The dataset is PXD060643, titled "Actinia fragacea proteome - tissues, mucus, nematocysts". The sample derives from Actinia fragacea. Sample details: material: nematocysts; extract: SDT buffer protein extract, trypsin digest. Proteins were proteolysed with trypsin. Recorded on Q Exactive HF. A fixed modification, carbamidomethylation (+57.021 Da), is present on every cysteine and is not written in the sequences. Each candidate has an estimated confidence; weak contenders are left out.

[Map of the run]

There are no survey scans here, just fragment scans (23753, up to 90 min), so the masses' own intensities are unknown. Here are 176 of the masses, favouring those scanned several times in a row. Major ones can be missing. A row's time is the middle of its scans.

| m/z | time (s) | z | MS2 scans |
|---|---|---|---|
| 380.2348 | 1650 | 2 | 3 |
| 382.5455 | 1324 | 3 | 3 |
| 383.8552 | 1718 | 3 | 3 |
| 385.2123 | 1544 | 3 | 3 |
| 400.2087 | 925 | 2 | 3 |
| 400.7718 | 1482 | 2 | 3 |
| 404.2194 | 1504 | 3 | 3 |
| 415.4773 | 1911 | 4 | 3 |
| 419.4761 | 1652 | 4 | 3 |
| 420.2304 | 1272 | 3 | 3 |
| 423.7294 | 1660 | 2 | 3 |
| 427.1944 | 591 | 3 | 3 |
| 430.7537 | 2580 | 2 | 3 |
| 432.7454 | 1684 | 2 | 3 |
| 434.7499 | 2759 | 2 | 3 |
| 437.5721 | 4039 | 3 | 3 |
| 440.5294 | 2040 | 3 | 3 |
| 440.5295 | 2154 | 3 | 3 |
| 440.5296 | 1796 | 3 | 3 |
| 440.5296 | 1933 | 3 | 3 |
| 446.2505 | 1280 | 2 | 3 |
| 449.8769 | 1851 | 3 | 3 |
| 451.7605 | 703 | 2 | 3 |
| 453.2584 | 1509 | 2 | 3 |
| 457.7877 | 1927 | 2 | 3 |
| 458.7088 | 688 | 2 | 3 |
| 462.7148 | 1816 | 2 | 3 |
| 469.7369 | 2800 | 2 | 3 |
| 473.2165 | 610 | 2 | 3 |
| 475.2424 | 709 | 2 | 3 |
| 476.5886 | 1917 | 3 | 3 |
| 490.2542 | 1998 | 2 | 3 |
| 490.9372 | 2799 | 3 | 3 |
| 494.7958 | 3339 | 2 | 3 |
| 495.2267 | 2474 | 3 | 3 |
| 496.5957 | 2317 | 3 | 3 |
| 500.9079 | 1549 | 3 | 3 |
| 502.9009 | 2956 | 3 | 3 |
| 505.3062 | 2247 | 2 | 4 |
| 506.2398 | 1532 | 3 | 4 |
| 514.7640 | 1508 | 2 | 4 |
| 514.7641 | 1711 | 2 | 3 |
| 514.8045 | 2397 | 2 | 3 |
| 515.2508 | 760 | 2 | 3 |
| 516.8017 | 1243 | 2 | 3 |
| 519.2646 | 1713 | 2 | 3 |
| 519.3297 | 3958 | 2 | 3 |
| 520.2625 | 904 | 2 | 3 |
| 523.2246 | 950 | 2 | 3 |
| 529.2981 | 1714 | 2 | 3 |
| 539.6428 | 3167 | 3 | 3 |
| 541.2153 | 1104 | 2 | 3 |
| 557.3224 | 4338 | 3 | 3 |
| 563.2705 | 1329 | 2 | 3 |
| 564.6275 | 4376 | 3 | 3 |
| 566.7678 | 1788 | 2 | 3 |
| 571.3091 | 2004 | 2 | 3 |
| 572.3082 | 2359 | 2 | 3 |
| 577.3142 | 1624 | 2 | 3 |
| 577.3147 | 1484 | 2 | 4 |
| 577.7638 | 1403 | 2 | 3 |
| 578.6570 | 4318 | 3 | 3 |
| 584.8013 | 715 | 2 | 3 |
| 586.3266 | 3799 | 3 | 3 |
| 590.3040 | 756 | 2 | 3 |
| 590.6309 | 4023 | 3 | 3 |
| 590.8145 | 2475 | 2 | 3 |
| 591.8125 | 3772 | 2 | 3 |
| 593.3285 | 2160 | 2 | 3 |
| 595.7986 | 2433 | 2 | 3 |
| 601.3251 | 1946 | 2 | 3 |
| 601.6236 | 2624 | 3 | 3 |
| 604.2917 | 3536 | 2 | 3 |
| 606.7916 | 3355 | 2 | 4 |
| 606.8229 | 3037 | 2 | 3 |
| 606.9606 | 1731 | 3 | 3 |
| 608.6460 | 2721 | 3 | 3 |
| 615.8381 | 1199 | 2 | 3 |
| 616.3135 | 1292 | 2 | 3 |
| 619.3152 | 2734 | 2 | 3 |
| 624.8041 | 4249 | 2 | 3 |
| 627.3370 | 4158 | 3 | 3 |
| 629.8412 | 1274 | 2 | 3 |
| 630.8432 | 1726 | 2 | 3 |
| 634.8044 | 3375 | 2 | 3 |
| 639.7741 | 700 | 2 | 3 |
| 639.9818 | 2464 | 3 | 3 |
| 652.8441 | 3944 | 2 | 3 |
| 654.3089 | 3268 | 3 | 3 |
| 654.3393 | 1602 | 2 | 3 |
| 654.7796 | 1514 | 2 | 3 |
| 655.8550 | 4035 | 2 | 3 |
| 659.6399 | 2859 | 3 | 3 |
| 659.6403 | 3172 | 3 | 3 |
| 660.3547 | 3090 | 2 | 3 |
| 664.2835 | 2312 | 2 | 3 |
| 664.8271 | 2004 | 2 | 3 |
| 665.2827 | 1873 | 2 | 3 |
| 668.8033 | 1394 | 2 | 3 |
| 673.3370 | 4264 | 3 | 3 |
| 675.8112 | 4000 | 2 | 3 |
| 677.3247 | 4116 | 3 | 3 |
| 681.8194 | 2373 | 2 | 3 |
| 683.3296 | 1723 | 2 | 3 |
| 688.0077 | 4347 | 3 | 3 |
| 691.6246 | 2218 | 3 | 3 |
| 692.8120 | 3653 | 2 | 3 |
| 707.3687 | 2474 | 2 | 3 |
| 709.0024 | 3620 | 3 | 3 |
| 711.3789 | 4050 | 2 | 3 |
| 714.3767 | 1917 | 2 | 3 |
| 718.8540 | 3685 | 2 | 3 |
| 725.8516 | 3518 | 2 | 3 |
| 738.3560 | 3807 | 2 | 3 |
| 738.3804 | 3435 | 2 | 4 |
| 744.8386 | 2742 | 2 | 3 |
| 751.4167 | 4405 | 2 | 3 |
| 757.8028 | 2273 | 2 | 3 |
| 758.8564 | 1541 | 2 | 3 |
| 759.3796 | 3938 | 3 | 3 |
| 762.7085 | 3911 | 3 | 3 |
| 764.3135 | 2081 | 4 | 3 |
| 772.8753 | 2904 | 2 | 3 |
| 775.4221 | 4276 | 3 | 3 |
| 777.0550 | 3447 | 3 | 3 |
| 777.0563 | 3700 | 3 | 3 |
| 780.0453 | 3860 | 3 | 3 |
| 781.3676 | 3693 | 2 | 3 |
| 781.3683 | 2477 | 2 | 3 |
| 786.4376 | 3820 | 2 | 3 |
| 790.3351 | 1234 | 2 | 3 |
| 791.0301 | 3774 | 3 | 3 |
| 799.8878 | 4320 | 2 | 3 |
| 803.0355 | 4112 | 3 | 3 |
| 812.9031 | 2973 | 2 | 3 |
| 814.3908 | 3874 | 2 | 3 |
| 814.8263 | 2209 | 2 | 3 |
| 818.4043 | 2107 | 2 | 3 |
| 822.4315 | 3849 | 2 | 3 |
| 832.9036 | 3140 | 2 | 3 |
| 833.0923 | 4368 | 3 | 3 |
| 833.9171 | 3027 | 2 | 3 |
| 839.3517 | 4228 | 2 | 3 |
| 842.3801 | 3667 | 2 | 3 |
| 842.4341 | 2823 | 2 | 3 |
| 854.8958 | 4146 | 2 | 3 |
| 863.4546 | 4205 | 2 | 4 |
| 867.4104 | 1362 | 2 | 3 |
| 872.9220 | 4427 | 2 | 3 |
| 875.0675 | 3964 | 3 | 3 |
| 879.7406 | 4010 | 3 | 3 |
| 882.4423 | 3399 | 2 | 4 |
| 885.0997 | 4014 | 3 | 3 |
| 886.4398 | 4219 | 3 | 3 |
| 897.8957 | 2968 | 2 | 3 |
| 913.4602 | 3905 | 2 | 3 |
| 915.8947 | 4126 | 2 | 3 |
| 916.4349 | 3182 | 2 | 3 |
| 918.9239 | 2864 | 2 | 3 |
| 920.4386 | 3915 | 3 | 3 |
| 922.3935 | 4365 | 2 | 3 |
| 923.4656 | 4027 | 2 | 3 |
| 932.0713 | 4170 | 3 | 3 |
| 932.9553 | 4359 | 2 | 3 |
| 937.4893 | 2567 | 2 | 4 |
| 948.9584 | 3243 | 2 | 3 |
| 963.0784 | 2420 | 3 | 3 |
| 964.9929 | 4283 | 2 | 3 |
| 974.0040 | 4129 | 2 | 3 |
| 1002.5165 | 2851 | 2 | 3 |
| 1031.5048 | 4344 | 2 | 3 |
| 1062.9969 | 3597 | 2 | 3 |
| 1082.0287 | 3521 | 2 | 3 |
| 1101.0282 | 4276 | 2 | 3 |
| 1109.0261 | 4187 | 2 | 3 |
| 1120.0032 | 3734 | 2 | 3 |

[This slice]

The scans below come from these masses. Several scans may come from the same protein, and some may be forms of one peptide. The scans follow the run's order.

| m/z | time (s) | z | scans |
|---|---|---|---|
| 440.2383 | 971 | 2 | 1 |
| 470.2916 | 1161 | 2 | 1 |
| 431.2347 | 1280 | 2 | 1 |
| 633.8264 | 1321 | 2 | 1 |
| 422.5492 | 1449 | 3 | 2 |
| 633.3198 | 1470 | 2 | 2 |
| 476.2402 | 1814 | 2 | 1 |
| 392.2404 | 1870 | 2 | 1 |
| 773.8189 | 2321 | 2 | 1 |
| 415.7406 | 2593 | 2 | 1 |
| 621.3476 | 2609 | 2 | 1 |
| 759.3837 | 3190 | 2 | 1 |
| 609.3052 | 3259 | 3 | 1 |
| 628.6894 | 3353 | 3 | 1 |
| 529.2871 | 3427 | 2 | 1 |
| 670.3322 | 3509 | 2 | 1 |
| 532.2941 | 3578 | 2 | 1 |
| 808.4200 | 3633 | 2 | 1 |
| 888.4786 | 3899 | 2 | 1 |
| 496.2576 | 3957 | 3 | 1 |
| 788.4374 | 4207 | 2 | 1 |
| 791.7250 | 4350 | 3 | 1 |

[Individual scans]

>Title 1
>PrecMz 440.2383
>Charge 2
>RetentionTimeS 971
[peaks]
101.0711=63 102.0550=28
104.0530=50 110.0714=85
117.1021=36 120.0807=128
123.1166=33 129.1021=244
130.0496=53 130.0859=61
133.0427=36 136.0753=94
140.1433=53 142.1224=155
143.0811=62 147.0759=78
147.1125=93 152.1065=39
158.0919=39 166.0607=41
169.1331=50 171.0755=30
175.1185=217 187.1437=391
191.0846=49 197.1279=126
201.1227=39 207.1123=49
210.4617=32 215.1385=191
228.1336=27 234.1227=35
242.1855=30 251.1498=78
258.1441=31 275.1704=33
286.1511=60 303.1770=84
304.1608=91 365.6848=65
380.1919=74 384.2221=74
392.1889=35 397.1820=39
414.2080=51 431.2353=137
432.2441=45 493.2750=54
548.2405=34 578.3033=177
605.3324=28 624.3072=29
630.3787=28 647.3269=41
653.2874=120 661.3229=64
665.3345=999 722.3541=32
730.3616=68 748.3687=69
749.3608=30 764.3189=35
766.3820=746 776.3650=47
Candidates, best first:
1. ITSFQQR | 98%
From: Peroxidasin homolog (LOC116288916, A0A6P8H817, Actinia tenebrosa)
Marked peaks: y1 at 175.1185, y2 at 303.1770, y3 at 431.2353, y4 at 578.3033, y5 at 665.3345, y6 at 766.3820, b2 at 215.1385, y1-NH3 at 158.0919, y2-NH3 at 286.1511, y3-NH3 at 414.2080, y5-H2O at 647.3269, y6-H2O at 748.3687, y6-NH3 at 749.3608, b2-H2O at 197.1279, a2 at 187.1437, imm(Q) at 101.0711, imm(F) at 120.0807

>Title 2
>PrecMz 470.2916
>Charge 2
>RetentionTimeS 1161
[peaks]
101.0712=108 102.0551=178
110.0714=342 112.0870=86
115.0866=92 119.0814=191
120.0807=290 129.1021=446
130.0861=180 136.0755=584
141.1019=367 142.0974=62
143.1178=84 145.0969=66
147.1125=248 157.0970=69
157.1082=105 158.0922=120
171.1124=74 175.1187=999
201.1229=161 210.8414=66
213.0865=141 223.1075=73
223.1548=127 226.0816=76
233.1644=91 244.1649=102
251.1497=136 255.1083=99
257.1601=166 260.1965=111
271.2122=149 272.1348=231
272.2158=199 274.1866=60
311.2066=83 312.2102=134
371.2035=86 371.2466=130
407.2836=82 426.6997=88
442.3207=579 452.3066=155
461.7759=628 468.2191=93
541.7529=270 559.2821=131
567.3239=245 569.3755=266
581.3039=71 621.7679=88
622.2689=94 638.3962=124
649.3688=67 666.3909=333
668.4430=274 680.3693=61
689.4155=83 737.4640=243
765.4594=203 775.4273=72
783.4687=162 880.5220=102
Candidates, best first:
1. RDVPVVVR | 99%
From: Peroxidasin homolog (LOC116288916, A0A6P8H817, Actinia tenebrosa)
Marked peaks: y1 at 175.1187, y2 at 274.1866, y5 at 569.3755, y6 at 668.4430, y7 at 783.4687, b2 at 272.1348, b3 at 371.2035, b5 at 567.3239, b6 at 666.3909, b7 at 765.4594, y1-H2O at 157.1082, y1-NH3 at 158.0922, y2-NH3 at 257.1601, b2-NH3 at 255.1083, b6-NH3 at 649.3688, a6 at 638.3962, a7 at 737.4640, precursor-NH3²⁺ at 461.7759, imm(R-NH3) at 112.0870

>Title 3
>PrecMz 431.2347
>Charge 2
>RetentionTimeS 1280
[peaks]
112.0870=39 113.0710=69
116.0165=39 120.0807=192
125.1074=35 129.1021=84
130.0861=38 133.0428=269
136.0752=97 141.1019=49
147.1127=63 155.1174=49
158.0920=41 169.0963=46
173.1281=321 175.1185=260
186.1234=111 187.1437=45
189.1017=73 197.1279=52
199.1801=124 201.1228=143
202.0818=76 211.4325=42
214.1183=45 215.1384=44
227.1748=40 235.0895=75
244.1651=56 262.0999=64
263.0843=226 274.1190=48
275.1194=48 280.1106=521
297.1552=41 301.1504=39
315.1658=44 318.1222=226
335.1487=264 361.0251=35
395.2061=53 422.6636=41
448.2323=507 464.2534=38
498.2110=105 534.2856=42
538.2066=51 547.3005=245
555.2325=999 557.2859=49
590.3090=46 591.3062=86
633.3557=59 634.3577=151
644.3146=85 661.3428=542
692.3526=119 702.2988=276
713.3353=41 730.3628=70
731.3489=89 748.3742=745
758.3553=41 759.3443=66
Candidates, best first:
1. LSNVICR | 99%
From: Peroxidasin homolog (LOC116288916, A0A6P8H817, Actinia tenebrosa)
Marked peaks: y1 at 175.1185, y2 at 335.1487, y3 at 448.2323, y4 at 547.3005, y5 at 661.3428, y6 at 748.3742, b2 at 201.1228, b3 at 315.1658, y1-NH3 at 158.0920, y2-NH3 at 318.1222, y5-NH3 at 644.3146, y6-H2O at 730.3628, y6-NH3 at 731.3489, b3-H2O at 297.1552, a2 at 173.1281, internal NV-CO at 186.1234, internal SN at 202.0818, internal NV at 214.1183, internal IC at 274.1190, internal SNV at 301.1504, imm(R-NH3) at 112.0870, imm(C(cam)) at 133.0428

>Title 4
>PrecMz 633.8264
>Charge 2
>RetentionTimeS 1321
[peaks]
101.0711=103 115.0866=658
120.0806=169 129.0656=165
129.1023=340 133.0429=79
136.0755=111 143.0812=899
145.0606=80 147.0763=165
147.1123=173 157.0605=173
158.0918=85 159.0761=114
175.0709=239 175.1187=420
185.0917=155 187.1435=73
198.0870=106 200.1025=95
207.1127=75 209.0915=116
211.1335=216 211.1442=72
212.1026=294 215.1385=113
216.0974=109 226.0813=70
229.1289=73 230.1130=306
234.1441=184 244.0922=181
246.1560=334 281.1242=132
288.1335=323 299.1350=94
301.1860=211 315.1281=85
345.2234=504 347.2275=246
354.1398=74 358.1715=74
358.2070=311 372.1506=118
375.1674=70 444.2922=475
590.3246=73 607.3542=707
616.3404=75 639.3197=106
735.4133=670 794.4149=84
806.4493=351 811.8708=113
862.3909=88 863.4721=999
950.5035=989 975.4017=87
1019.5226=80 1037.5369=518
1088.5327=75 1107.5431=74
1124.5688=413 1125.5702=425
Candidates, best first:
1. AASSSGAQYVVAR | 99%
From: Secreted protein PRY1-like (LOC116289051, A0A6P8H5Z8, Actinia tenebrosa)
Marked peaks: y1 at 175.1187, y2 at 246.1560, y3 at 345.2234, y4 at 444.2922, y5 at 607.3542, y6 at 735.4133, y7 at 806.4493, y8 at 863.4721, y9 at 950.5035, y10 at 1037.5369, y11 at 1124.5688, b2 at 143.0812, b3 at 230.1130, y1-NH3 at 158.0918, y2-NH3 at 229.1289, y5-NH3 at 590.3246, y10-H2O at 1019.5226, y11-NH3 at 1107.5431, b3-H2O at 212.1026, b4-H2O at 299.1350, a2 at 115.0866, internal GA at 129.0656, internal SG at 145.0606, internal SS-CO at 147.0763, internal SS-H2O at 157.0605, internal AS at 159.0761, internal SS at 175.0709, internal SGA-H2O at 198.0870, internal AQ at 200.1025, internal SGA at 216.0974, imm(Q) at 101.0711, imm(Y) at 136.0755, y11+i at 1125.5702

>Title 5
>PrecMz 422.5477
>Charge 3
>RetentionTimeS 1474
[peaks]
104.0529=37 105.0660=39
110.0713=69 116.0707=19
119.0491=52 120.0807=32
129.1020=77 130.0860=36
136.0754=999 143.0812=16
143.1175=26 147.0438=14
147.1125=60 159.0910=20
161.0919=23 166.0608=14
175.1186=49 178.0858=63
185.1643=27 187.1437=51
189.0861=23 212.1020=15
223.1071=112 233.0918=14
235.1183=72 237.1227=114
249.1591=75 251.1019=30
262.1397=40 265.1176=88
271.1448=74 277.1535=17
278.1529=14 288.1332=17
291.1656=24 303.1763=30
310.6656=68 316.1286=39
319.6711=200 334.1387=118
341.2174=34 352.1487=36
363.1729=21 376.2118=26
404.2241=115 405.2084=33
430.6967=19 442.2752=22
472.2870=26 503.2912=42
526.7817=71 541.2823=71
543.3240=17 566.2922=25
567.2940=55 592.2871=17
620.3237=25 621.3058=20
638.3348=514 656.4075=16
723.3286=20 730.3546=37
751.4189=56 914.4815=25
Candidates, best first:
1. YSTYLPHTAGR | 99%
From: 40S ribosomal protein S5 (LOC116308666, A0A6P8J4M8, Actinia tenebrosa)
Marked peaks: y1 at 175.1186, y3 at 303.1763, y4 at 404.2241, y5 at 541.2823, y5²⁺ at 271.1448, y6 at 638.3348, y6²⁺ at 319.6711, y7 at 751.4189, y7²⁺ at 376.2118, y8 at 914.4815, b2 at 251.1019, b3 at 352.1487, y5-H2O²⁺ at 262.1397, y6-H2O at 620.3237, y6-NH3 at 621.3058, y6-H2O²⁺ at 310.6656, b2-H2O at 233.0918, b3-H2O at 334.1387, a2 at 223.1071, internal ST-CO at 161.0919, internal ST at 189.0861, internal PH at 235.1183, internal TY-CO at 237.1227, internal YL-CO at 249.1591, internal TY at 265.1176, internal YL at 277.1535, imm(H) at 110.0713, imm(Y) at 136.0754

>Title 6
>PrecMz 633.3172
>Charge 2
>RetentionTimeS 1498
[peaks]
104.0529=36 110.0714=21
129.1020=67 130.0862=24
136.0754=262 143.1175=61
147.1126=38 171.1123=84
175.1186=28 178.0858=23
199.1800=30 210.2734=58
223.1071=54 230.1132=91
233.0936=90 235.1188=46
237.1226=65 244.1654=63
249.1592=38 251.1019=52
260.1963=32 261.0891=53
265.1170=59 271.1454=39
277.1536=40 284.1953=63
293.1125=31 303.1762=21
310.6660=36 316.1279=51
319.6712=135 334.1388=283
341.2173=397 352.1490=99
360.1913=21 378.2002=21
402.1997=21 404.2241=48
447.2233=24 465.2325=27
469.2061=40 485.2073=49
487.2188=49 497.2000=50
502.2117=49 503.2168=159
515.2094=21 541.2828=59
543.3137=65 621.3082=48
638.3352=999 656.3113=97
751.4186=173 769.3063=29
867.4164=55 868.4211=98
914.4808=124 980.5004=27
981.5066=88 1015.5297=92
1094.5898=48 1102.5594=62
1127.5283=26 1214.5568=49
The same neutral mass as scan 5, at another charge and at about the same time. The peaks in common include scan 5's y3, y4, y5, y5²⁺, y6, y6²⁺, y7 and y8.
Candidates, best first:
1. YSTYLPHTAGR | 99%
From: 40S ribosomal protein S5 (LOC116308666, A0A6P8J4M8, Actinia tenebrosa)
Marked peaks: y1 at 175.1186, y3 at 303.1762, y4 at 404.2241, y5 at 541.2828, y5²⁺ at 271.1454, y6 at 638.3352, y6²⁺ at 319.6712, y7 at 751.4186, y8 at 914.4808, y9 at 1015.5297, y10 at 1102.5594, b2 at 251.1019, b3 at 352.1490, b4 at 515.2094, y6-NH3 at 621.3082, y6-H2O²⁺ at 310.6660, b2-H2O at 233.0936, b3-H2O at 334.1388, b4-H2O at 497.2000, a2 at 223.1071, a4 at 487.2188, internal TAG at 230.1132, internal PH at 235.1188, internal TY-CO at 237.1226, internal YL-CO at 249.1592, internal TY at 265.1170, internal YL at 277.1536, internal TYL-H2O at 360.1913, internal TYL at 378.2002, internal STYL at 465.2325, imm(H) at 110.0714, imm(Y) at 136.0754

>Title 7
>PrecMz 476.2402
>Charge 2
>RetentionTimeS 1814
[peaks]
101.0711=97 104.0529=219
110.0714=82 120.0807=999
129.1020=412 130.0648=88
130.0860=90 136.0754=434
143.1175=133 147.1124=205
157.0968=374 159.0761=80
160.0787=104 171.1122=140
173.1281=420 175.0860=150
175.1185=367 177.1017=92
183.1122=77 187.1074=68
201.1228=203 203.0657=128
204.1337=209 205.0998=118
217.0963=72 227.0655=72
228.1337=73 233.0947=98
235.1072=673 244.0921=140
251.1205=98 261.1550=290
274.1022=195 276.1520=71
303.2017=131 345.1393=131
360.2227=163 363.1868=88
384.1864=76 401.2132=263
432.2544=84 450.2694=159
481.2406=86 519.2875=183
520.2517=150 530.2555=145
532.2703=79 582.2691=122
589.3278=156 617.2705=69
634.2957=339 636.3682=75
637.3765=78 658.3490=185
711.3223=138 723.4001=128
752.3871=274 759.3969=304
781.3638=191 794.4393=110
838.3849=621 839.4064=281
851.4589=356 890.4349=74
Candidates, best first:
1. LGFNCVGGK | 99%
From: Enoyl-[acyl-carrier-protein] reductase, mitochondrial (LOC116288041, A0A6P8H2I7, Actinia tenebrosa)
Marked peaks: y1 at 147.1124, y2 at 204.1337, y3 at 261.1550, y4 at 360.2227, y5 at 520.2517, y6 at 634.2957, y7 at 781.3638, y8 at 838.3849, b2 at 171.1122, y1-H2O at 129.1020, y1-NH3 at 130.0860, y2-NH3 at 187.1074, y6-NH3 at 617.2705, a2 at 143.1175, imm(F) at 120.0807
Apparently also in the isolation window: VGASSVFVGK, 2+, precursor 475.77. Ions: b2 at 157.0968, b3 at 228.1337, y3 at 303.2017, y4 at 450.2694, y6 at 636.3682, y7 at 723.4001, y8 at 794.4393, y9 at 851.4589

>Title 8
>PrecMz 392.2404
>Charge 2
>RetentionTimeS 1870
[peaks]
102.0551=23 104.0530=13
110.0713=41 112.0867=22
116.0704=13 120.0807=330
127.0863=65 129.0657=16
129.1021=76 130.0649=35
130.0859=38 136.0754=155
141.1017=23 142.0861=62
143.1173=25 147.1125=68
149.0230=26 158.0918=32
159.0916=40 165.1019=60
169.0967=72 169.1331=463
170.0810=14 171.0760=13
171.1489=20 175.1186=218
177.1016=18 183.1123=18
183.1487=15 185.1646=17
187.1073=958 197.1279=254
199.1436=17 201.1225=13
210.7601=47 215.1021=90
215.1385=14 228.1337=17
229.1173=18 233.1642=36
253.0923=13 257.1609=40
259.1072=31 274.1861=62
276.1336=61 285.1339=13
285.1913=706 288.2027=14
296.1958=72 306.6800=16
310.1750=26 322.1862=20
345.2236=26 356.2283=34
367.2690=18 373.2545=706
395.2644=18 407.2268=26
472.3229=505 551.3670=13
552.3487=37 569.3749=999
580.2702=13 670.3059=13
Compared with scan 2, this peptide measures about 156.10 Da lighter. Recurring here: scan 2's y1, y2 and y5. Shifted by that mass: scan 2's b3 to 215.1021 (b2 here).
Candidates, best first:
1. DVPVVVR | 99%
From: Peroxidasin homolog (LOC116288916, A0A6P8H817, Actinia tenebrosa)
Marked peaks: y1 at 175.1186, y2 at 274.1861, y3 at 373.2545, y4 at 472.3229, y5 at 569.3749, y5²⁺ at 285.1913, b2 at 215.1021, y1-NH3 at 158.0918, y2-NH3 at 257.1609, y3-NH3 at 356.2283, y5-NH3 at 552.3487, a2 at 187.1073, internal VP-CO at 169.1331, internal VV-CO at 171.1489, internal VP at 197.1279, internal VV at 199.1436, internal VPV at 296.1958, internal VPVV at 395.2644, imm(R-NH3) at 112.0867

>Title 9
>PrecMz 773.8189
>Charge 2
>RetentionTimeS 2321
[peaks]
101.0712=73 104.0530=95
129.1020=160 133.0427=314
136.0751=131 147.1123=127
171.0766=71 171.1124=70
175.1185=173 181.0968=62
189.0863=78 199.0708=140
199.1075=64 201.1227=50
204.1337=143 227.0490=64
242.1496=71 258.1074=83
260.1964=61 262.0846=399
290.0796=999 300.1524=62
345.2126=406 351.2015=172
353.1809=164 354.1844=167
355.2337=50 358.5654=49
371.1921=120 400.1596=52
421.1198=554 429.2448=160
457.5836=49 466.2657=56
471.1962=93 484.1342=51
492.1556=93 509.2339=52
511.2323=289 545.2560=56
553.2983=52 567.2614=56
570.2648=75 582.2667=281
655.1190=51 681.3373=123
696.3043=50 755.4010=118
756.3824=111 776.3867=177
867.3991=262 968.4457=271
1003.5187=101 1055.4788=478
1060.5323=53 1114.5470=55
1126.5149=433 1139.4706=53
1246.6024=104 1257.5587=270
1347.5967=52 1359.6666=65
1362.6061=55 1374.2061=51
Candidates, best first:
1. CEMASTGEVACFGK | 99%
From: Carbamoyl phosphate synthase arginine-specific large chain (LOC116288266, A0A6P8H606, Actinia tenebrosa)
Marked peaks: y1 at 147.1123, y2 at 204.1337, y3 at 351.2015, y4 at 511.2323, y5 at 582.2667, y6 at 681.3373, y8 at 867.3991, y9 at 968.4457, y10 at 1055.4788, y11 at 1126.5149, y12 at 1257.5587, b2 at 290.0796, b3 at 421.1198, b4 at 492.1556, y1-H2O at 129.1020, a1 at 133.0427, a2 at 262.0846, internal VA at 171.1124, internal EVA at 300.1524, imm(M) at 104.0530
Apparently also in the isolation window: STLDQNLSLQESGR, 2+, precursor 774.38. Ions: y1 at 175.1185, b2 at 189.0863, b5 at 545.2560, y7 at 776.3867, y9 at 1003.5187, y11 at 1246.6024

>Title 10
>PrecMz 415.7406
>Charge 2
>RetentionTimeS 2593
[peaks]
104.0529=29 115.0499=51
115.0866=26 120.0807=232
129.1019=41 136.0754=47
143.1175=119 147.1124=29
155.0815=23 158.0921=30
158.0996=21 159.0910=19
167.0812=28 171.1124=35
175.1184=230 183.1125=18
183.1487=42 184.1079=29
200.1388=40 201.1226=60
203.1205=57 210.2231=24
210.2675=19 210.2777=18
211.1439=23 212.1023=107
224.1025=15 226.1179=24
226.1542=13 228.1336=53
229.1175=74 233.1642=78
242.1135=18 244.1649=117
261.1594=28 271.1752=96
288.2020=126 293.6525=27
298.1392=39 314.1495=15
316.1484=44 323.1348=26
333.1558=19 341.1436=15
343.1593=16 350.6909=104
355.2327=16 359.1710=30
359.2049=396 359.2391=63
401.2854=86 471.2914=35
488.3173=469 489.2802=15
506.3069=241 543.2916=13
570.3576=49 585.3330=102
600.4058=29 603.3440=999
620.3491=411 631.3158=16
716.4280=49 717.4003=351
Candidates, best first:
1. GGIDSILR | 99%
From: Peroxidasin homolog (LOC116288916, A0A6P8H817, Actinia tenebrosa)
Marked peaks: y1 at 175.1184, y2 at 288.2020, y3 at 401.2854, y4 at 488.3173, y5 at 603.3440, y6 at 716.4280, b2 at 115.0499, b3 at 228.1336, b4 at 343.1593, y1-NH3 at 158.0921, y2-NH3 at 271.1752, y4-NH3 at 471.2914, y5-H2O at 585.3330, a3 at 200.1388, internal GI-CO at 143.1175, internal GI at 171.1124, internal SI-H2O at 183.1125, internal SI at 201.1226, internal ID at 229.1175, internal IDS-H2O at 298.1392, internal IDS at 316.1484

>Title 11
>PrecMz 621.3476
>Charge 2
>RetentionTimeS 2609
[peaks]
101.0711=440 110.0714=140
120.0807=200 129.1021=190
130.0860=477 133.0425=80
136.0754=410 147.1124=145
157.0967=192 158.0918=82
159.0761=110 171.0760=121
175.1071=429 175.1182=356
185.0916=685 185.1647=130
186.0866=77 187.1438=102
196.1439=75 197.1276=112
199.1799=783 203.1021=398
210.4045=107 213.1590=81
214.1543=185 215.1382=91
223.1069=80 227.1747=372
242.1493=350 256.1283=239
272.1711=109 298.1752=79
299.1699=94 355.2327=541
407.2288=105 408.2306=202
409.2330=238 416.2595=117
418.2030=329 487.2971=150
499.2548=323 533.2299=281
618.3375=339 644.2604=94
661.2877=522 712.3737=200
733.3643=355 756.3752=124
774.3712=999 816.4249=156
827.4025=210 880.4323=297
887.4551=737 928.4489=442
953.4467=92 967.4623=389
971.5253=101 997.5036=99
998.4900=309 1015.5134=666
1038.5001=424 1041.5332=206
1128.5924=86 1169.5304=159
Candidates, best first:
1. IIQILQDNER | 99%
From: Tripartite motif-containing protein 3-like isoform X1 (LOC116298170, A0A6P8I3I9, Actinia tenebrosa)
Marked peaks: y1 at 175.1182, y3 at 418.2030, y4 at 533.2299, y5 at 661.2877, y6 at 774.3712, y7 at 887.4551, y8 at 1015.5134, y9 at 1128.5924, b2 at 227.1747, b3 at 355.2327, y1-NH3 at 158.0918, y5-NH3 at 644.2604, y8-H2O at 997.5036, y8-NH3 at 998.4900, y8-H2O²⁺ at 499.2548, a2 at 199.1799, imm(Q) at 101.0711

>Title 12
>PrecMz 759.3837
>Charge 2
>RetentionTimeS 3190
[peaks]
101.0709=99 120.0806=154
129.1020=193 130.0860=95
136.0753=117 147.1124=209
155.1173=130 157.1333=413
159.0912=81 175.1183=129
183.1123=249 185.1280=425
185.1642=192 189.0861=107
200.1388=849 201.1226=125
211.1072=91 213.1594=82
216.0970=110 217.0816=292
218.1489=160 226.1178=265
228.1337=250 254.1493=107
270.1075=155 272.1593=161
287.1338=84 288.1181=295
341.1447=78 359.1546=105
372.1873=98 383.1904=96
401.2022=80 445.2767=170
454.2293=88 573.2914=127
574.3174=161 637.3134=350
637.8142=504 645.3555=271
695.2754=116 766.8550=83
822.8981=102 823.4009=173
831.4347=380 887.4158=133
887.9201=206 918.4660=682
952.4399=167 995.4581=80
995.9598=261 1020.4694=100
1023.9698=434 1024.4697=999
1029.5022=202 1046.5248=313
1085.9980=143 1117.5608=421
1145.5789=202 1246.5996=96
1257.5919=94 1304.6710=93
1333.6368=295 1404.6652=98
Candidates, best first:
1. LASEAQSWAENLAK | 99%
From: Secreted protein PRY1-like (LOC116289051, A0A6P8H5Z8, Actinia tenebrosa)
Marked peaks: y1 at 147.1124, y2 at 218.1489, y4 at 445.2767, y5 at 574.3174, y6 at 645.3555, y7 at 831.4347, y8 at 918.4660, y9 at 1046.5248, y10 at 1117.5608, y11 at 1246.5996, y12 at 1333.6368, y13 at 1404.6652, b2 at 185.1280, b3 at 272.1593, b4 at 401.2022, y1-H2O at 129.1020, y1-NH3 at 130.0860, y2-H2O at 200.1388, y2-NH3 at 201.1226, y9-NH3 at 1029.5022, b3-H2O at 254.1493, b4-H2O at 383.1904, b5-H2O at 454.2293, a2 at 157.1333, internal ASE-H2O at 270.1075, internal AQS at 287.1338, internal ASE at 288.1181, internal ASEA at 359.1546, imm(Q) at 101.0709, imm(W) at 159.0912

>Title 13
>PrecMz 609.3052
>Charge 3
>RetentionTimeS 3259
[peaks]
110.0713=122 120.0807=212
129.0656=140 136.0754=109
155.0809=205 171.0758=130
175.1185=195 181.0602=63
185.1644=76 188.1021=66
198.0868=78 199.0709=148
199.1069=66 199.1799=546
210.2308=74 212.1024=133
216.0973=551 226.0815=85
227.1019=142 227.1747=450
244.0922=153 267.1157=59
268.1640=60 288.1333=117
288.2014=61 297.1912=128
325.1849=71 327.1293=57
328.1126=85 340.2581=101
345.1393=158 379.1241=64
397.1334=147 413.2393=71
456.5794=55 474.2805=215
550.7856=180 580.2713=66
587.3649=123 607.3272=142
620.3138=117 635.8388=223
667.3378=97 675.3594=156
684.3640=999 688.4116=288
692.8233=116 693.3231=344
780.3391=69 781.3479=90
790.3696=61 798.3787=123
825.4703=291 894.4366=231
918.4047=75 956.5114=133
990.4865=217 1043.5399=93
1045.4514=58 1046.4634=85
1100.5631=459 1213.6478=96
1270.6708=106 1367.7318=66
Candidates, best first:
1. TNENPGLGSMHTIWLR | 99%
From: Peroxidasin homolog (LOC116288916, A0A6P8H817, Actinia tenebrosa)
Marked peaks: y1 at 175.1185, y2 at 288.2014, y3 at 474.2805, y4 at 587.3649, y5 at 688.4116, y6 at 825.4703, y6²⁺ at 413.2393, y7 at 956.5114, y8 at 1043.5399, y9 at 1100.5631, y9²⁺ at 550.7856, y10 at 1213.6478, y10²⁺ at 607.3272, y11 at 1270.6708, y11²⁺ at 635.8388, y12 at 1367.7318, y12²⁺ at 684.3640, b2 at 216.0973, b3 at 345.1393, y12-H2O²⁺ at 675.3594, b2-H2O at 198.0868, b2-NH3 at 199.0709, b3-H2O at 327.1293, b3-NH3 at 328.1126, a2 at 188.1021, internal PG at 155.0809, internal NP at 212.1024, internal NE-H2O at 226.0815, internal NE at 244.0922, internal PGL at 268.1640, internal PGLG at 325.1849, imm(H) at 110.0713

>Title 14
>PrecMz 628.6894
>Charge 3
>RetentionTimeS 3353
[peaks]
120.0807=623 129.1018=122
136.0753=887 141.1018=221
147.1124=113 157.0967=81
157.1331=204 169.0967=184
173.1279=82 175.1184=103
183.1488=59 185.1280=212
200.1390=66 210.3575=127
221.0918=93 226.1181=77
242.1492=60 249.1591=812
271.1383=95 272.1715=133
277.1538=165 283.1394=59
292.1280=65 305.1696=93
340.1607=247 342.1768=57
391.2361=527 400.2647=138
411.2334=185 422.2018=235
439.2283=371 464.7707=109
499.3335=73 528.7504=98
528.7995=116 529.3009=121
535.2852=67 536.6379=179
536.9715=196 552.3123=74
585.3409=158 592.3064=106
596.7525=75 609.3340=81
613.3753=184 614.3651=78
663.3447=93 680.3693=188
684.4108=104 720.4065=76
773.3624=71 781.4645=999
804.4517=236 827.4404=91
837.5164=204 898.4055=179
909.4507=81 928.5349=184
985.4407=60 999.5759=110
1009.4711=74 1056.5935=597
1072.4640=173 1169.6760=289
Candidates, best first:
1. YLPAGNVIGAFPANVKPR | 99%
From: Secreted protein PRY1-like (LOC116289051, A0A6P8H5Z8, Actinia tenebrosa)
Marked peaks: y1 at 175.1184, y2 at 272.1715, y3 at 400.2647, y4 at 499.3335, y5 at 613.3753, y6 at 684.4108, y7 at 781.4645, y7²⁺ at 391.2361, y8 at 928.5349, y8²⁺ at 464.7707, y9 at 999.5759, y10 at 1056.5935, y10²⁺ at 528.7995, y11 at 1169.6760, y11²⁺ at 585.3409, y14²⁺ at 720.4065, y16²⁺ at 804.4517, y16³⁺ at 536.6379, b2 at 277.1538, a2 at 249.1591, internal PA-CO at 141.1018, internal PA at 169.0967, internal PAG at 226.1181, internal IGA at 242.1492, internal GNV at 271.1383, internal PAN at 283.1394, internal PAGN at 340.1607, internal AGNV at 342.1768, internal PAGNV at 439.2283, internal PAGNVI at 552.3123, imm(F) at 120.0807, imm(Y) at 136.0753, y10²⁺+i at 529.3009, y16³⁺+i at 536.9715

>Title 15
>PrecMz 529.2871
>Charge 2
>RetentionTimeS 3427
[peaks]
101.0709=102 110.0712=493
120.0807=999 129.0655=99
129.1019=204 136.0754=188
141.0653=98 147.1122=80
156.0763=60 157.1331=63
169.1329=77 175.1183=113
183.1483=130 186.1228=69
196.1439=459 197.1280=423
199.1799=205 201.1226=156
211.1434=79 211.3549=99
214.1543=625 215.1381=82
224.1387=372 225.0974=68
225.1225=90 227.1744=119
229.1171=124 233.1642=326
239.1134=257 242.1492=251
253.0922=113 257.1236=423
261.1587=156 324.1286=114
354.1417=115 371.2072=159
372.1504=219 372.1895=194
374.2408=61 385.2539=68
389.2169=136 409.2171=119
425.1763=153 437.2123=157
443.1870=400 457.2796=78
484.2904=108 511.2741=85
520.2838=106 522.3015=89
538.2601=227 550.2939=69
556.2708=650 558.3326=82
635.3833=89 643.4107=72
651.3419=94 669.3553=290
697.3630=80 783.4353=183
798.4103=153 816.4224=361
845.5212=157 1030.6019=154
Candidates, best first:
1. QLFILADHT | 99%
From: Enoyl-[acyl-carrier-protein] reductase, mitochondrial (LOC116288041, A0A6P8H2I7, Actinia tenebrosa)
Marked peaks: y2 at 257.1236, y3 at 372.1504, y4 at 443.1870, y5 at 556.2708, y6 at 669.3553, y7 at 816.4224, b2 at 242.1492, b3 at 389.2169, y2-H2O at 239.1134, y3-H2O at 354.1417, y4-H2O at 425.1763, y5-H2O at 538.2601, y6-H2O at 651.3419, y7-H2O at 798.4103, b2-H2O at 224.1387, b2-NH3 at 225.1225, b3-H2O at 371.2072, b3-NH3 at 372.1895, b4-H2O at 484.2904, b7-H2O at 783.4353, a1 at 101.0709, a2 at 214.1543, precursor-H2O²⁺ at 520.2838, internal IL-CO at 199.1799, internal DH-CO at 225.0974, internal IL at 227.1744, internal LF-CO at 233.1642, internal DH at 253.0922, internal LF at 261.1587, internal ADH at 324.1286, internal LFI at 374.2408, internal LADH at 437.2123, imm(H) at 110.0712, imm(F) at 120.0807

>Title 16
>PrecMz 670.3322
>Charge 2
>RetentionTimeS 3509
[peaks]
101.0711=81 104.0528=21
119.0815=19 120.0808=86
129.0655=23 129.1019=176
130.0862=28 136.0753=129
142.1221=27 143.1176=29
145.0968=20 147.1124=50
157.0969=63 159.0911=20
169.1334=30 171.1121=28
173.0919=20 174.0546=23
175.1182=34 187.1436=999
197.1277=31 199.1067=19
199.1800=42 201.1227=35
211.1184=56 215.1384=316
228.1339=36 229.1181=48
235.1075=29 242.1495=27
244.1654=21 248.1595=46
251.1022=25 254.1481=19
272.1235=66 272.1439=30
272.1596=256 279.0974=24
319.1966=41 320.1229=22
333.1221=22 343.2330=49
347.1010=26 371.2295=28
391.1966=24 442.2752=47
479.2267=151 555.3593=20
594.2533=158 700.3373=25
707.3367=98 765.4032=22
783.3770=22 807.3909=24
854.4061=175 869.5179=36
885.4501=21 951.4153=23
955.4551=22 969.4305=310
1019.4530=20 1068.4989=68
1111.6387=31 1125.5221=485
Candidates, best first:
1. TLGVDFIDCATK | 99%
From: Carbamoyl phosphate synthase arginine-specific large chain (LOC116288266, A0A6P8H606, Actinia tenebrosa)
Marked peaks: y1 at 147.1124, y2 at 248.1595, y3 at 319.1966, y4 at 479.2267, y5 at 594.2533, y6 at 707.3367, y7 at 854.4061, y8 at 969.4305, y9 at 1068.4989, y10 at 1125.5221, b2 at 215.1384, b3 at 272.1596, b4 at 371.2295, y1-H2O at 129.1019, y1-NH3 at 130.0862, y8-H2O at 951.4153, b2-H2O at 197.1277, b3-H2O at 254.1481, a2 at 187.1436, a3 at 244.1654, a4 at 343.2330, internal LG-CO at 143.1176, internal AT-CO at 145.0968, internal GV at 157.0969, internal LG at 171.1121, internal AT at 173.0919, internal ID-CO at 201.1227, internal ID at 229.1181, internal GVD at 272.1235, internal CAT at 333.1221, internal DCA at 347.1010, imm(F) at 120.0808

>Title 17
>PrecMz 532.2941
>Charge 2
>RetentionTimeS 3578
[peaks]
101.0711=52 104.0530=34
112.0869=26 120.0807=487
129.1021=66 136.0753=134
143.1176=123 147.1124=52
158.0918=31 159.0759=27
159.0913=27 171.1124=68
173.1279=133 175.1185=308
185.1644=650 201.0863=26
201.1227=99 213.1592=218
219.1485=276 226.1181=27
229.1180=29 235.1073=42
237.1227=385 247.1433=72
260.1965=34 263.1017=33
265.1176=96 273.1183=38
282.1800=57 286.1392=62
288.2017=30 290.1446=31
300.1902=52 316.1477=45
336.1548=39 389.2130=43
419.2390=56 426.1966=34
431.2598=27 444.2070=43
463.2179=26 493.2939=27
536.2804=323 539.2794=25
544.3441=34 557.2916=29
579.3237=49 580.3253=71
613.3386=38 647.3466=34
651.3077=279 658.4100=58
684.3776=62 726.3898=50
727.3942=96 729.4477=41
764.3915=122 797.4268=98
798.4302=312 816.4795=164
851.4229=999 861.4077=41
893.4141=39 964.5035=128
Candidates, best first:
1. VLSLDFVDR | 99%
From: Enoyl-[acyl-carrier-protein] reductase, mitochondrial (LOC116288041, A0A6P8H2I7, Actinia tenebrosa)
Marked peaks: y1 at 175.1185, y2 at 290.1446, y3 at 389.2130, y4 at 536.2804, y5 at 651.3077, y6 at 764.3915, y7 at 851.4229, y8 at 964.5035, b2 at 213.1592, b3 at 300.1902, y1-NH3 at 158.0918, y2-NH3 at 273.1183, b3-H2O at 282.1800, a2 at 185.1644, internal LS-CO at 173.1279, internal LS at 201.1227, internal FV-CO at 219.1485, internal LD at 229.1180, internal DF-CO at 235.1073, internal FV at 247.1433, internal DF at 263.1017, internal SLD at 316.1477, internal SLDF at 463.2179, imm(R-NH3) at 112.0869, imm(F) at 120.0807
Apparently also in the isolation window: TYAFSGFLR, 2+, precursor 531.28. Ions: b2 at 265.1176, y2 at 288.2017, b3 at 336.1548, y5 at 579.3237, y6 at 726.3898, y7 at 797.4268

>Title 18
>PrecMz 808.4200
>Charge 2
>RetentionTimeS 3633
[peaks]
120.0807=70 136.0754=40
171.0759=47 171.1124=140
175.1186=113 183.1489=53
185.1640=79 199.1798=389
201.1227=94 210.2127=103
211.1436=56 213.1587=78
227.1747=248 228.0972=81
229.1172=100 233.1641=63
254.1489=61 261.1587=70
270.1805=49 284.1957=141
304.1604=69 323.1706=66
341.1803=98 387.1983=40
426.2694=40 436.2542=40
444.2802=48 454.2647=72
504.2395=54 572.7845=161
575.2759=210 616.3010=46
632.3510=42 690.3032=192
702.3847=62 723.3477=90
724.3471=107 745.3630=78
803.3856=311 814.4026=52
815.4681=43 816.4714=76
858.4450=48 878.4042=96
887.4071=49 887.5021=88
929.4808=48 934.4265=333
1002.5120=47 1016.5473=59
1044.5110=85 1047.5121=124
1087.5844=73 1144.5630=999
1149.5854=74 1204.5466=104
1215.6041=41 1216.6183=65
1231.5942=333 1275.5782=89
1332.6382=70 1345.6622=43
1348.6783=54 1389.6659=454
Candidates, best first:
1. ILGTSPLMIDAAEER | 99%
From: Carbamoyl phosphate synthase arginine-specific large chain (LOC116288266, A0A6P8H606, Actinia tenebrosa)
Marked peaks: y1 at 175.1186, y2 at 304.1604, y4 at 504.2395, y5 at 575.2759, y6 at 690.3032, y7 at 803.3856, y8 at 934.4265, y9 at 1047.5121, y10 at 1144.5630, y10²⁺ at 572.7845, y11 at 1231.5942, y11²⁺ at 616.3010, y12 at 1332.6382, y13 at 1389.6659, b2 at 227.1747, b3 at 284.1957, b5-H2O at 454.2647, a2 at 199.1798, internal LG at 171.1124, internal PL-CO at 183.1489, internal ID-CO at 201.1227, internal PL at 211.1436, internal ID at 229.1172

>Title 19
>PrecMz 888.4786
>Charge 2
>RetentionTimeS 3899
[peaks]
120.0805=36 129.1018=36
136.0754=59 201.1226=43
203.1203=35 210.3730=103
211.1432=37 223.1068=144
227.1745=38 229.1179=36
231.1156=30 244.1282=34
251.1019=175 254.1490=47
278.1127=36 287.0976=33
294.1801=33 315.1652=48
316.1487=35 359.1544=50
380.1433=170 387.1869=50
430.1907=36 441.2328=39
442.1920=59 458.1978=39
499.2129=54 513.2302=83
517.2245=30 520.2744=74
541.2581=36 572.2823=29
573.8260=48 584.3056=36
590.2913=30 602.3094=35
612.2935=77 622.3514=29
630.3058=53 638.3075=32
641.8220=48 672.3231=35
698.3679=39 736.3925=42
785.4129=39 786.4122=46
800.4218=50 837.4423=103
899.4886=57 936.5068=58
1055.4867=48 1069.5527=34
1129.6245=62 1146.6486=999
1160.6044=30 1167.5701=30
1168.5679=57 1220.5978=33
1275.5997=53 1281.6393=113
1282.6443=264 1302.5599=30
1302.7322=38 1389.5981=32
Candidates, best first:
1. ASIDSGVPLVTNFQVTK | 90%
From: Carbamoyl phosphate synthase arginine-specific large chain (LOC116288266, A0A6P8H606, Actinia tenebrosa)
Marked peaks: y5 at 622.3514, y6 at 736.3925, y7 at 837.4423, y8 at 936.5068, y10 at 1146.6486, y10²⁺ at 573.8260, y12 at 1302.7322, b4 at 387.1869, b7 at 630.3058, y1-H2O at 129.1018, y10-NH3 at 1129.6245, b3-H2O at 254.1490, b6-H2O at 513.2302, b7-H2O at 612.2935, a7 at 602.3094, internal SGV at 244.1282, internal VTN at 315.1652, internal SID at 316.1487, internal DSGV at 359.1544, imm(F) at 120.0805

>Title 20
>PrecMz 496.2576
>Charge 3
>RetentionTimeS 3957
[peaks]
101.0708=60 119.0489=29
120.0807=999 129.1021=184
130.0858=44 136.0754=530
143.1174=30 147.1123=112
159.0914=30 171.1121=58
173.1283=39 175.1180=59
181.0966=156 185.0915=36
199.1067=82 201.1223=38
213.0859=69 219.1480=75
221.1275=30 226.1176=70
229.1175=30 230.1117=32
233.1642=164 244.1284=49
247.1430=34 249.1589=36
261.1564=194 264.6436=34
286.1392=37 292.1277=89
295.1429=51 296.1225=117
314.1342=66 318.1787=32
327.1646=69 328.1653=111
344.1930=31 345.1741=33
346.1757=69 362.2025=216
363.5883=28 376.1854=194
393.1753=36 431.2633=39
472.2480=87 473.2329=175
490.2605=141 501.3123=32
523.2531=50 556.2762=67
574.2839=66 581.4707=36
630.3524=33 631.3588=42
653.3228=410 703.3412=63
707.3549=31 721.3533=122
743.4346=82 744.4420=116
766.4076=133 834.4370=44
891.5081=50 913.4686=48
Candidates, best first:
1. FLDPTFLYQTNK | 99%
From: Peroxidasin homolog (LOC116288916, A0A6P8H817, Actinia tenebrosa)
Marked peaks: y1 at 147.1123, y3 at 362.2025, y4 at 490.2605, y5 at 653.3228, y5²⁺ at 327.1646, y6 at 766.4076, y7 at 913.4686, b2 at 261.1564, b3 at 376.1854, b4 at 473.2329, b5 at 574.2839, b6 at 721.3533, b7 at 834.4370, y1-H2O at 129.1021, y1-NH3 at 130.0858, y2-NH3 at 244.1284, y3-H2O at 344.1930, y3-NH3 at 345.1741, y4-H2O at 472.2480, b5-H2O at 556.2762, b6-H2O at 703.3412, a2 at 233.1642, internal PT-CO at 171.1121, internal PT-H2O at 181.0966, internal DP-CO at 185.0915, internal PT at 199.1067, internal LD-CO at 201.1223, internal DP at 213.0859, internal LD at 229.1175, internal QT at 230.1117, internal YQ at 292.1277, internal DPT-H2O at 296.1225, internal DPT at 314.1342, internal PTF-H2O at 328.1653, internal PTF at 346.1757, internal YQT at 393.1753, imm(Q) at 101.0708, imm(F) at 120.0807, imm(Y) at 136.0754

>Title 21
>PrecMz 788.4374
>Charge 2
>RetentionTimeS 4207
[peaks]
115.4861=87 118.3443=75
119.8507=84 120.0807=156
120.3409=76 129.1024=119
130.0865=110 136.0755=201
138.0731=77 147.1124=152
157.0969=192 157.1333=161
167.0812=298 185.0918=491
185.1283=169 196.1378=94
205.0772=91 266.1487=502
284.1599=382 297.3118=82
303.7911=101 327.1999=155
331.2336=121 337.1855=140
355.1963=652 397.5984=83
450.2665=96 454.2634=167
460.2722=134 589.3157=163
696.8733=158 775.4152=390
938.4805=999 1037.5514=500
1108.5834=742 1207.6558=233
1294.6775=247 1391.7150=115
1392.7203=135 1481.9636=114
Candidates, best first:
1. LAPSVAVYSVEEALK | 99%
From: Carbamoyl phosphate synthase arginine-specific large chain (LOC116288266, A0A6P8H606, Actinia tenebrosa)
Marked peaks: y1 at 147.1124, y3 at 331.2336, y4 at 460.2722, y5 at 589.3157, y7 at 775.4152, y8 at 938.4805, y9 at 1037.5514, y10 at 1108.5834, y11 at 1207.6558, y12 at 1294.6775, y13 at 1391.7150, b2 at 185.1283, y1-H2O at 129.1024, y1-NH3 at 130.0865, b5-H2O at 450.2665, a2 at 157.1333, internal PS-CO at 157.0969, internal PS-H2O at 167.0812, internal PS at 185.0918, internal PSV-H2O at 266.1487, internal PSV at 284.1599, internal APSV at 355.1963, internal PSVAV at 454.2634, imm(Y) at 136.0755, y13+i at 1392.7203

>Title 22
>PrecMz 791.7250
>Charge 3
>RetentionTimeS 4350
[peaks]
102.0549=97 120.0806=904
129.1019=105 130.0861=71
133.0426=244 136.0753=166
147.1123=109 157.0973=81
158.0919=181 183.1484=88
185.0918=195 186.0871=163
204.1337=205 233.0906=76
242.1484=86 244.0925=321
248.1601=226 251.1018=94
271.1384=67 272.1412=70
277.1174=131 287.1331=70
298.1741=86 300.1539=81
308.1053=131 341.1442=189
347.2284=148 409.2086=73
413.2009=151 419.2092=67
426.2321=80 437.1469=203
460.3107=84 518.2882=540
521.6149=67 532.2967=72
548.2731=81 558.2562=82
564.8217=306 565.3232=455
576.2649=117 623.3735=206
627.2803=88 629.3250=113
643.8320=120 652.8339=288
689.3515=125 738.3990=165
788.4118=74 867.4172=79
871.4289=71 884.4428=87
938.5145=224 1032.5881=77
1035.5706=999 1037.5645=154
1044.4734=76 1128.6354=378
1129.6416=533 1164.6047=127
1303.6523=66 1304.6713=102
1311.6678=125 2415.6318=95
Candidates, best first:
1. NATTQLTTACFEPSLDYIVTK | 99%
From: Carbamoyl phosphate synthase arginine-specific large chain (LOC116288266, A0A6P8H606, Actinia tenebrosa)
Marked peaks: y1 at 147.1123, y2 at 248.1601, y3 at 347.2284, y4 at 460.3107, y5 at 623.3735, y6 at 738.3990, y8 at 938.5145, y9 at 1035.5706, y9²⁺ at 518.2882, y10 at 1164.6047, y11 at 1311.6678, b2 at 186.0871, b3 at 287.1331, b6 at 629.3250, y1-H2O at 129.1019, y1-NH3 at 130.0861, b9-H2O at 884.4428, b10-H2O at 1044.4734, a2 at 158.0919, internal PS-CO at 157.0973, internal PS at 185.0918, internal QL at 242.1484, internal FE at 277.1174, internal PSL at 298.1741, internal CF at 308.1053, internal PSLD at 413.2009, internal CFE at 437.1469, internal PSLDY at 576.2649, internal PSLDYI at 689.3515, imm(E) at 102.0549, imm(F) at 120.0806, imm(C(cam)) at 133.0426, imm(Y) at 136.0753

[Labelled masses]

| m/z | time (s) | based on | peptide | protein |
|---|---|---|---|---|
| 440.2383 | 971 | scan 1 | ITSFQQR | Peroxidasin homolog (A0A6P8H817) |
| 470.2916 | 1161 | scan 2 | RDVPVVVR | Peroxidasin homolog (A0A6P8H817) |
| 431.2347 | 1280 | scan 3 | LSNVICR | Peroxidasin homolog (A0A6P8H817) |
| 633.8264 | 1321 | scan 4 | AASSSGAQYVVAR | Secreted protein PRY1-like (A0A6P8H5Z8) |
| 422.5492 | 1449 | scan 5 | YSTYLPHTAGR | 40S ribosomal protein S5 (A0A6P8J4M8) |
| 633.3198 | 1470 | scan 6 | YSTYLPHTAGR | 40S ribosomal protein S5 (A0A6P8J4M8) |
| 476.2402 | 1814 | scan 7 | LGFNCVGGK | Enoyl-[acyl-carrier-protein] reductase, mitochondrial (A0A6P8H2I7) |
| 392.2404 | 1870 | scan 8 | DVPVVVR | Peroxidasin homolog (A0A6P8H817) |
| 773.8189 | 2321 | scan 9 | CEMASTGEVACFGK | Carbamoyl phosphate synthase arginine-specific large chain (A0A6P8H606) |
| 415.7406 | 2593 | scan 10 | GGIDSILR | Peroxidasin homolog (A0A6P8H817) |
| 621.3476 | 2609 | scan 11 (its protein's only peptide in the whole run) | IIQILQDNER | Tripartite motif-containing protein 3-like isoform X1 (A0A6P8I3I9) (rests on one peptide) |
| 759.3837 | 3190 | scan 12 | LASEAQSWAENLAK | Secreted protein PRY1-like (A0A6P8H5Z8) |
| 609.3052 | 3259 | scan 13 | TNENPGLGSMHTIWLR | Peroxidasin homolog (A0A6P8H817) |
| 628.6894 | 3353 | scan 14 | YLPAGNVIGAFPANVKPR | Secreted protein PRY1-like (A0A6P8H5Z8) |
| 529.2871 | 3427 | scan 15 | QLFILADHT | Enoyl-[acyl-carrier-protein] reductase, mitochondrial (A0A6P8H2I7) |
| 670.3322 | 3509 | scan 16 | TLGVDFIDCATK | Carbamoyl phosphate synthase arginine-specific large chain (A0A6P8H606) |
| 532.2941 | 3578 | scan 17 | VLSLDFVDR | Enoyl-[acyl-carrier-protein] reductase, mitochondrial (A0A6P8H2I7) |
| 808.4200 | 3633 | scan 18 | ILGTSPLMIDAAEER | Carbamoyl phosphate synthase arginine-specific large chain (A0A6P8H606) |
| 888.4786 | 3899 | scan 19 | ASIDSGVPLVTNFQVTK | Carbamoyl phosphate synthase arginine-specific large chain (A0A6P8H606) |
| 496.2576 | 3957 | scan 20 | FLDPTFLYQTNK | Peroxidasin homolog (A0A6P8H817) |
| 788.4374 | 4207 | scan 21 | LAPSVAVYSVEEALK | Carbamoyl phosphate synthase arginine-specific large chain (A0A6P8H606) |
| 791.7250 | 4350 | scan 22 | NATTQLTTACFEPSLDYIVTK | Carbamoyl phosphate synthase arginine-specific large chain (A0A6P8H606) |

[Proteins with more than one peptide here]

- Scans 1, 2, 3, 8, 10, 13 and 20: 7 peptides of Peroxidasin homolog (LOC116288916, A0A6P8H817, Actinia tenebrosa). These scans cover residues 311-318, 400-415, 529-548, 608-614 and 695-701 of its 743 residues.
- Scans 4, 12 and 14: 3 peptides of Secreted protein PRY1-like (LOC116289051, A0A6P8H5Z8, Actinia tenebrosa). These scans cover residues 113-143 and 201-214 of its 330 residues.
- Scans 7, 15 and 17: 3 peptides of Enoyl-[acyl-carrier-protein] reductase, mitochondrial (LOC116288041, A0A6P8H2I7, Actinia tenebrosa). These scans cover residues 57-65, 259-267 and 370-378 of its 378 residues.
- Scans 9, 16, 18, 19, 21 and 22: 6 peptides of Carbamoyl phosphate synthase arginine-specific large chain (LOC116288266, A0A6P8H606, Actinia tenebrosa). These scans cover residues 54-68, 245-265, 569-583, 764-775, 821-834 and 947-963 of its 991 residues.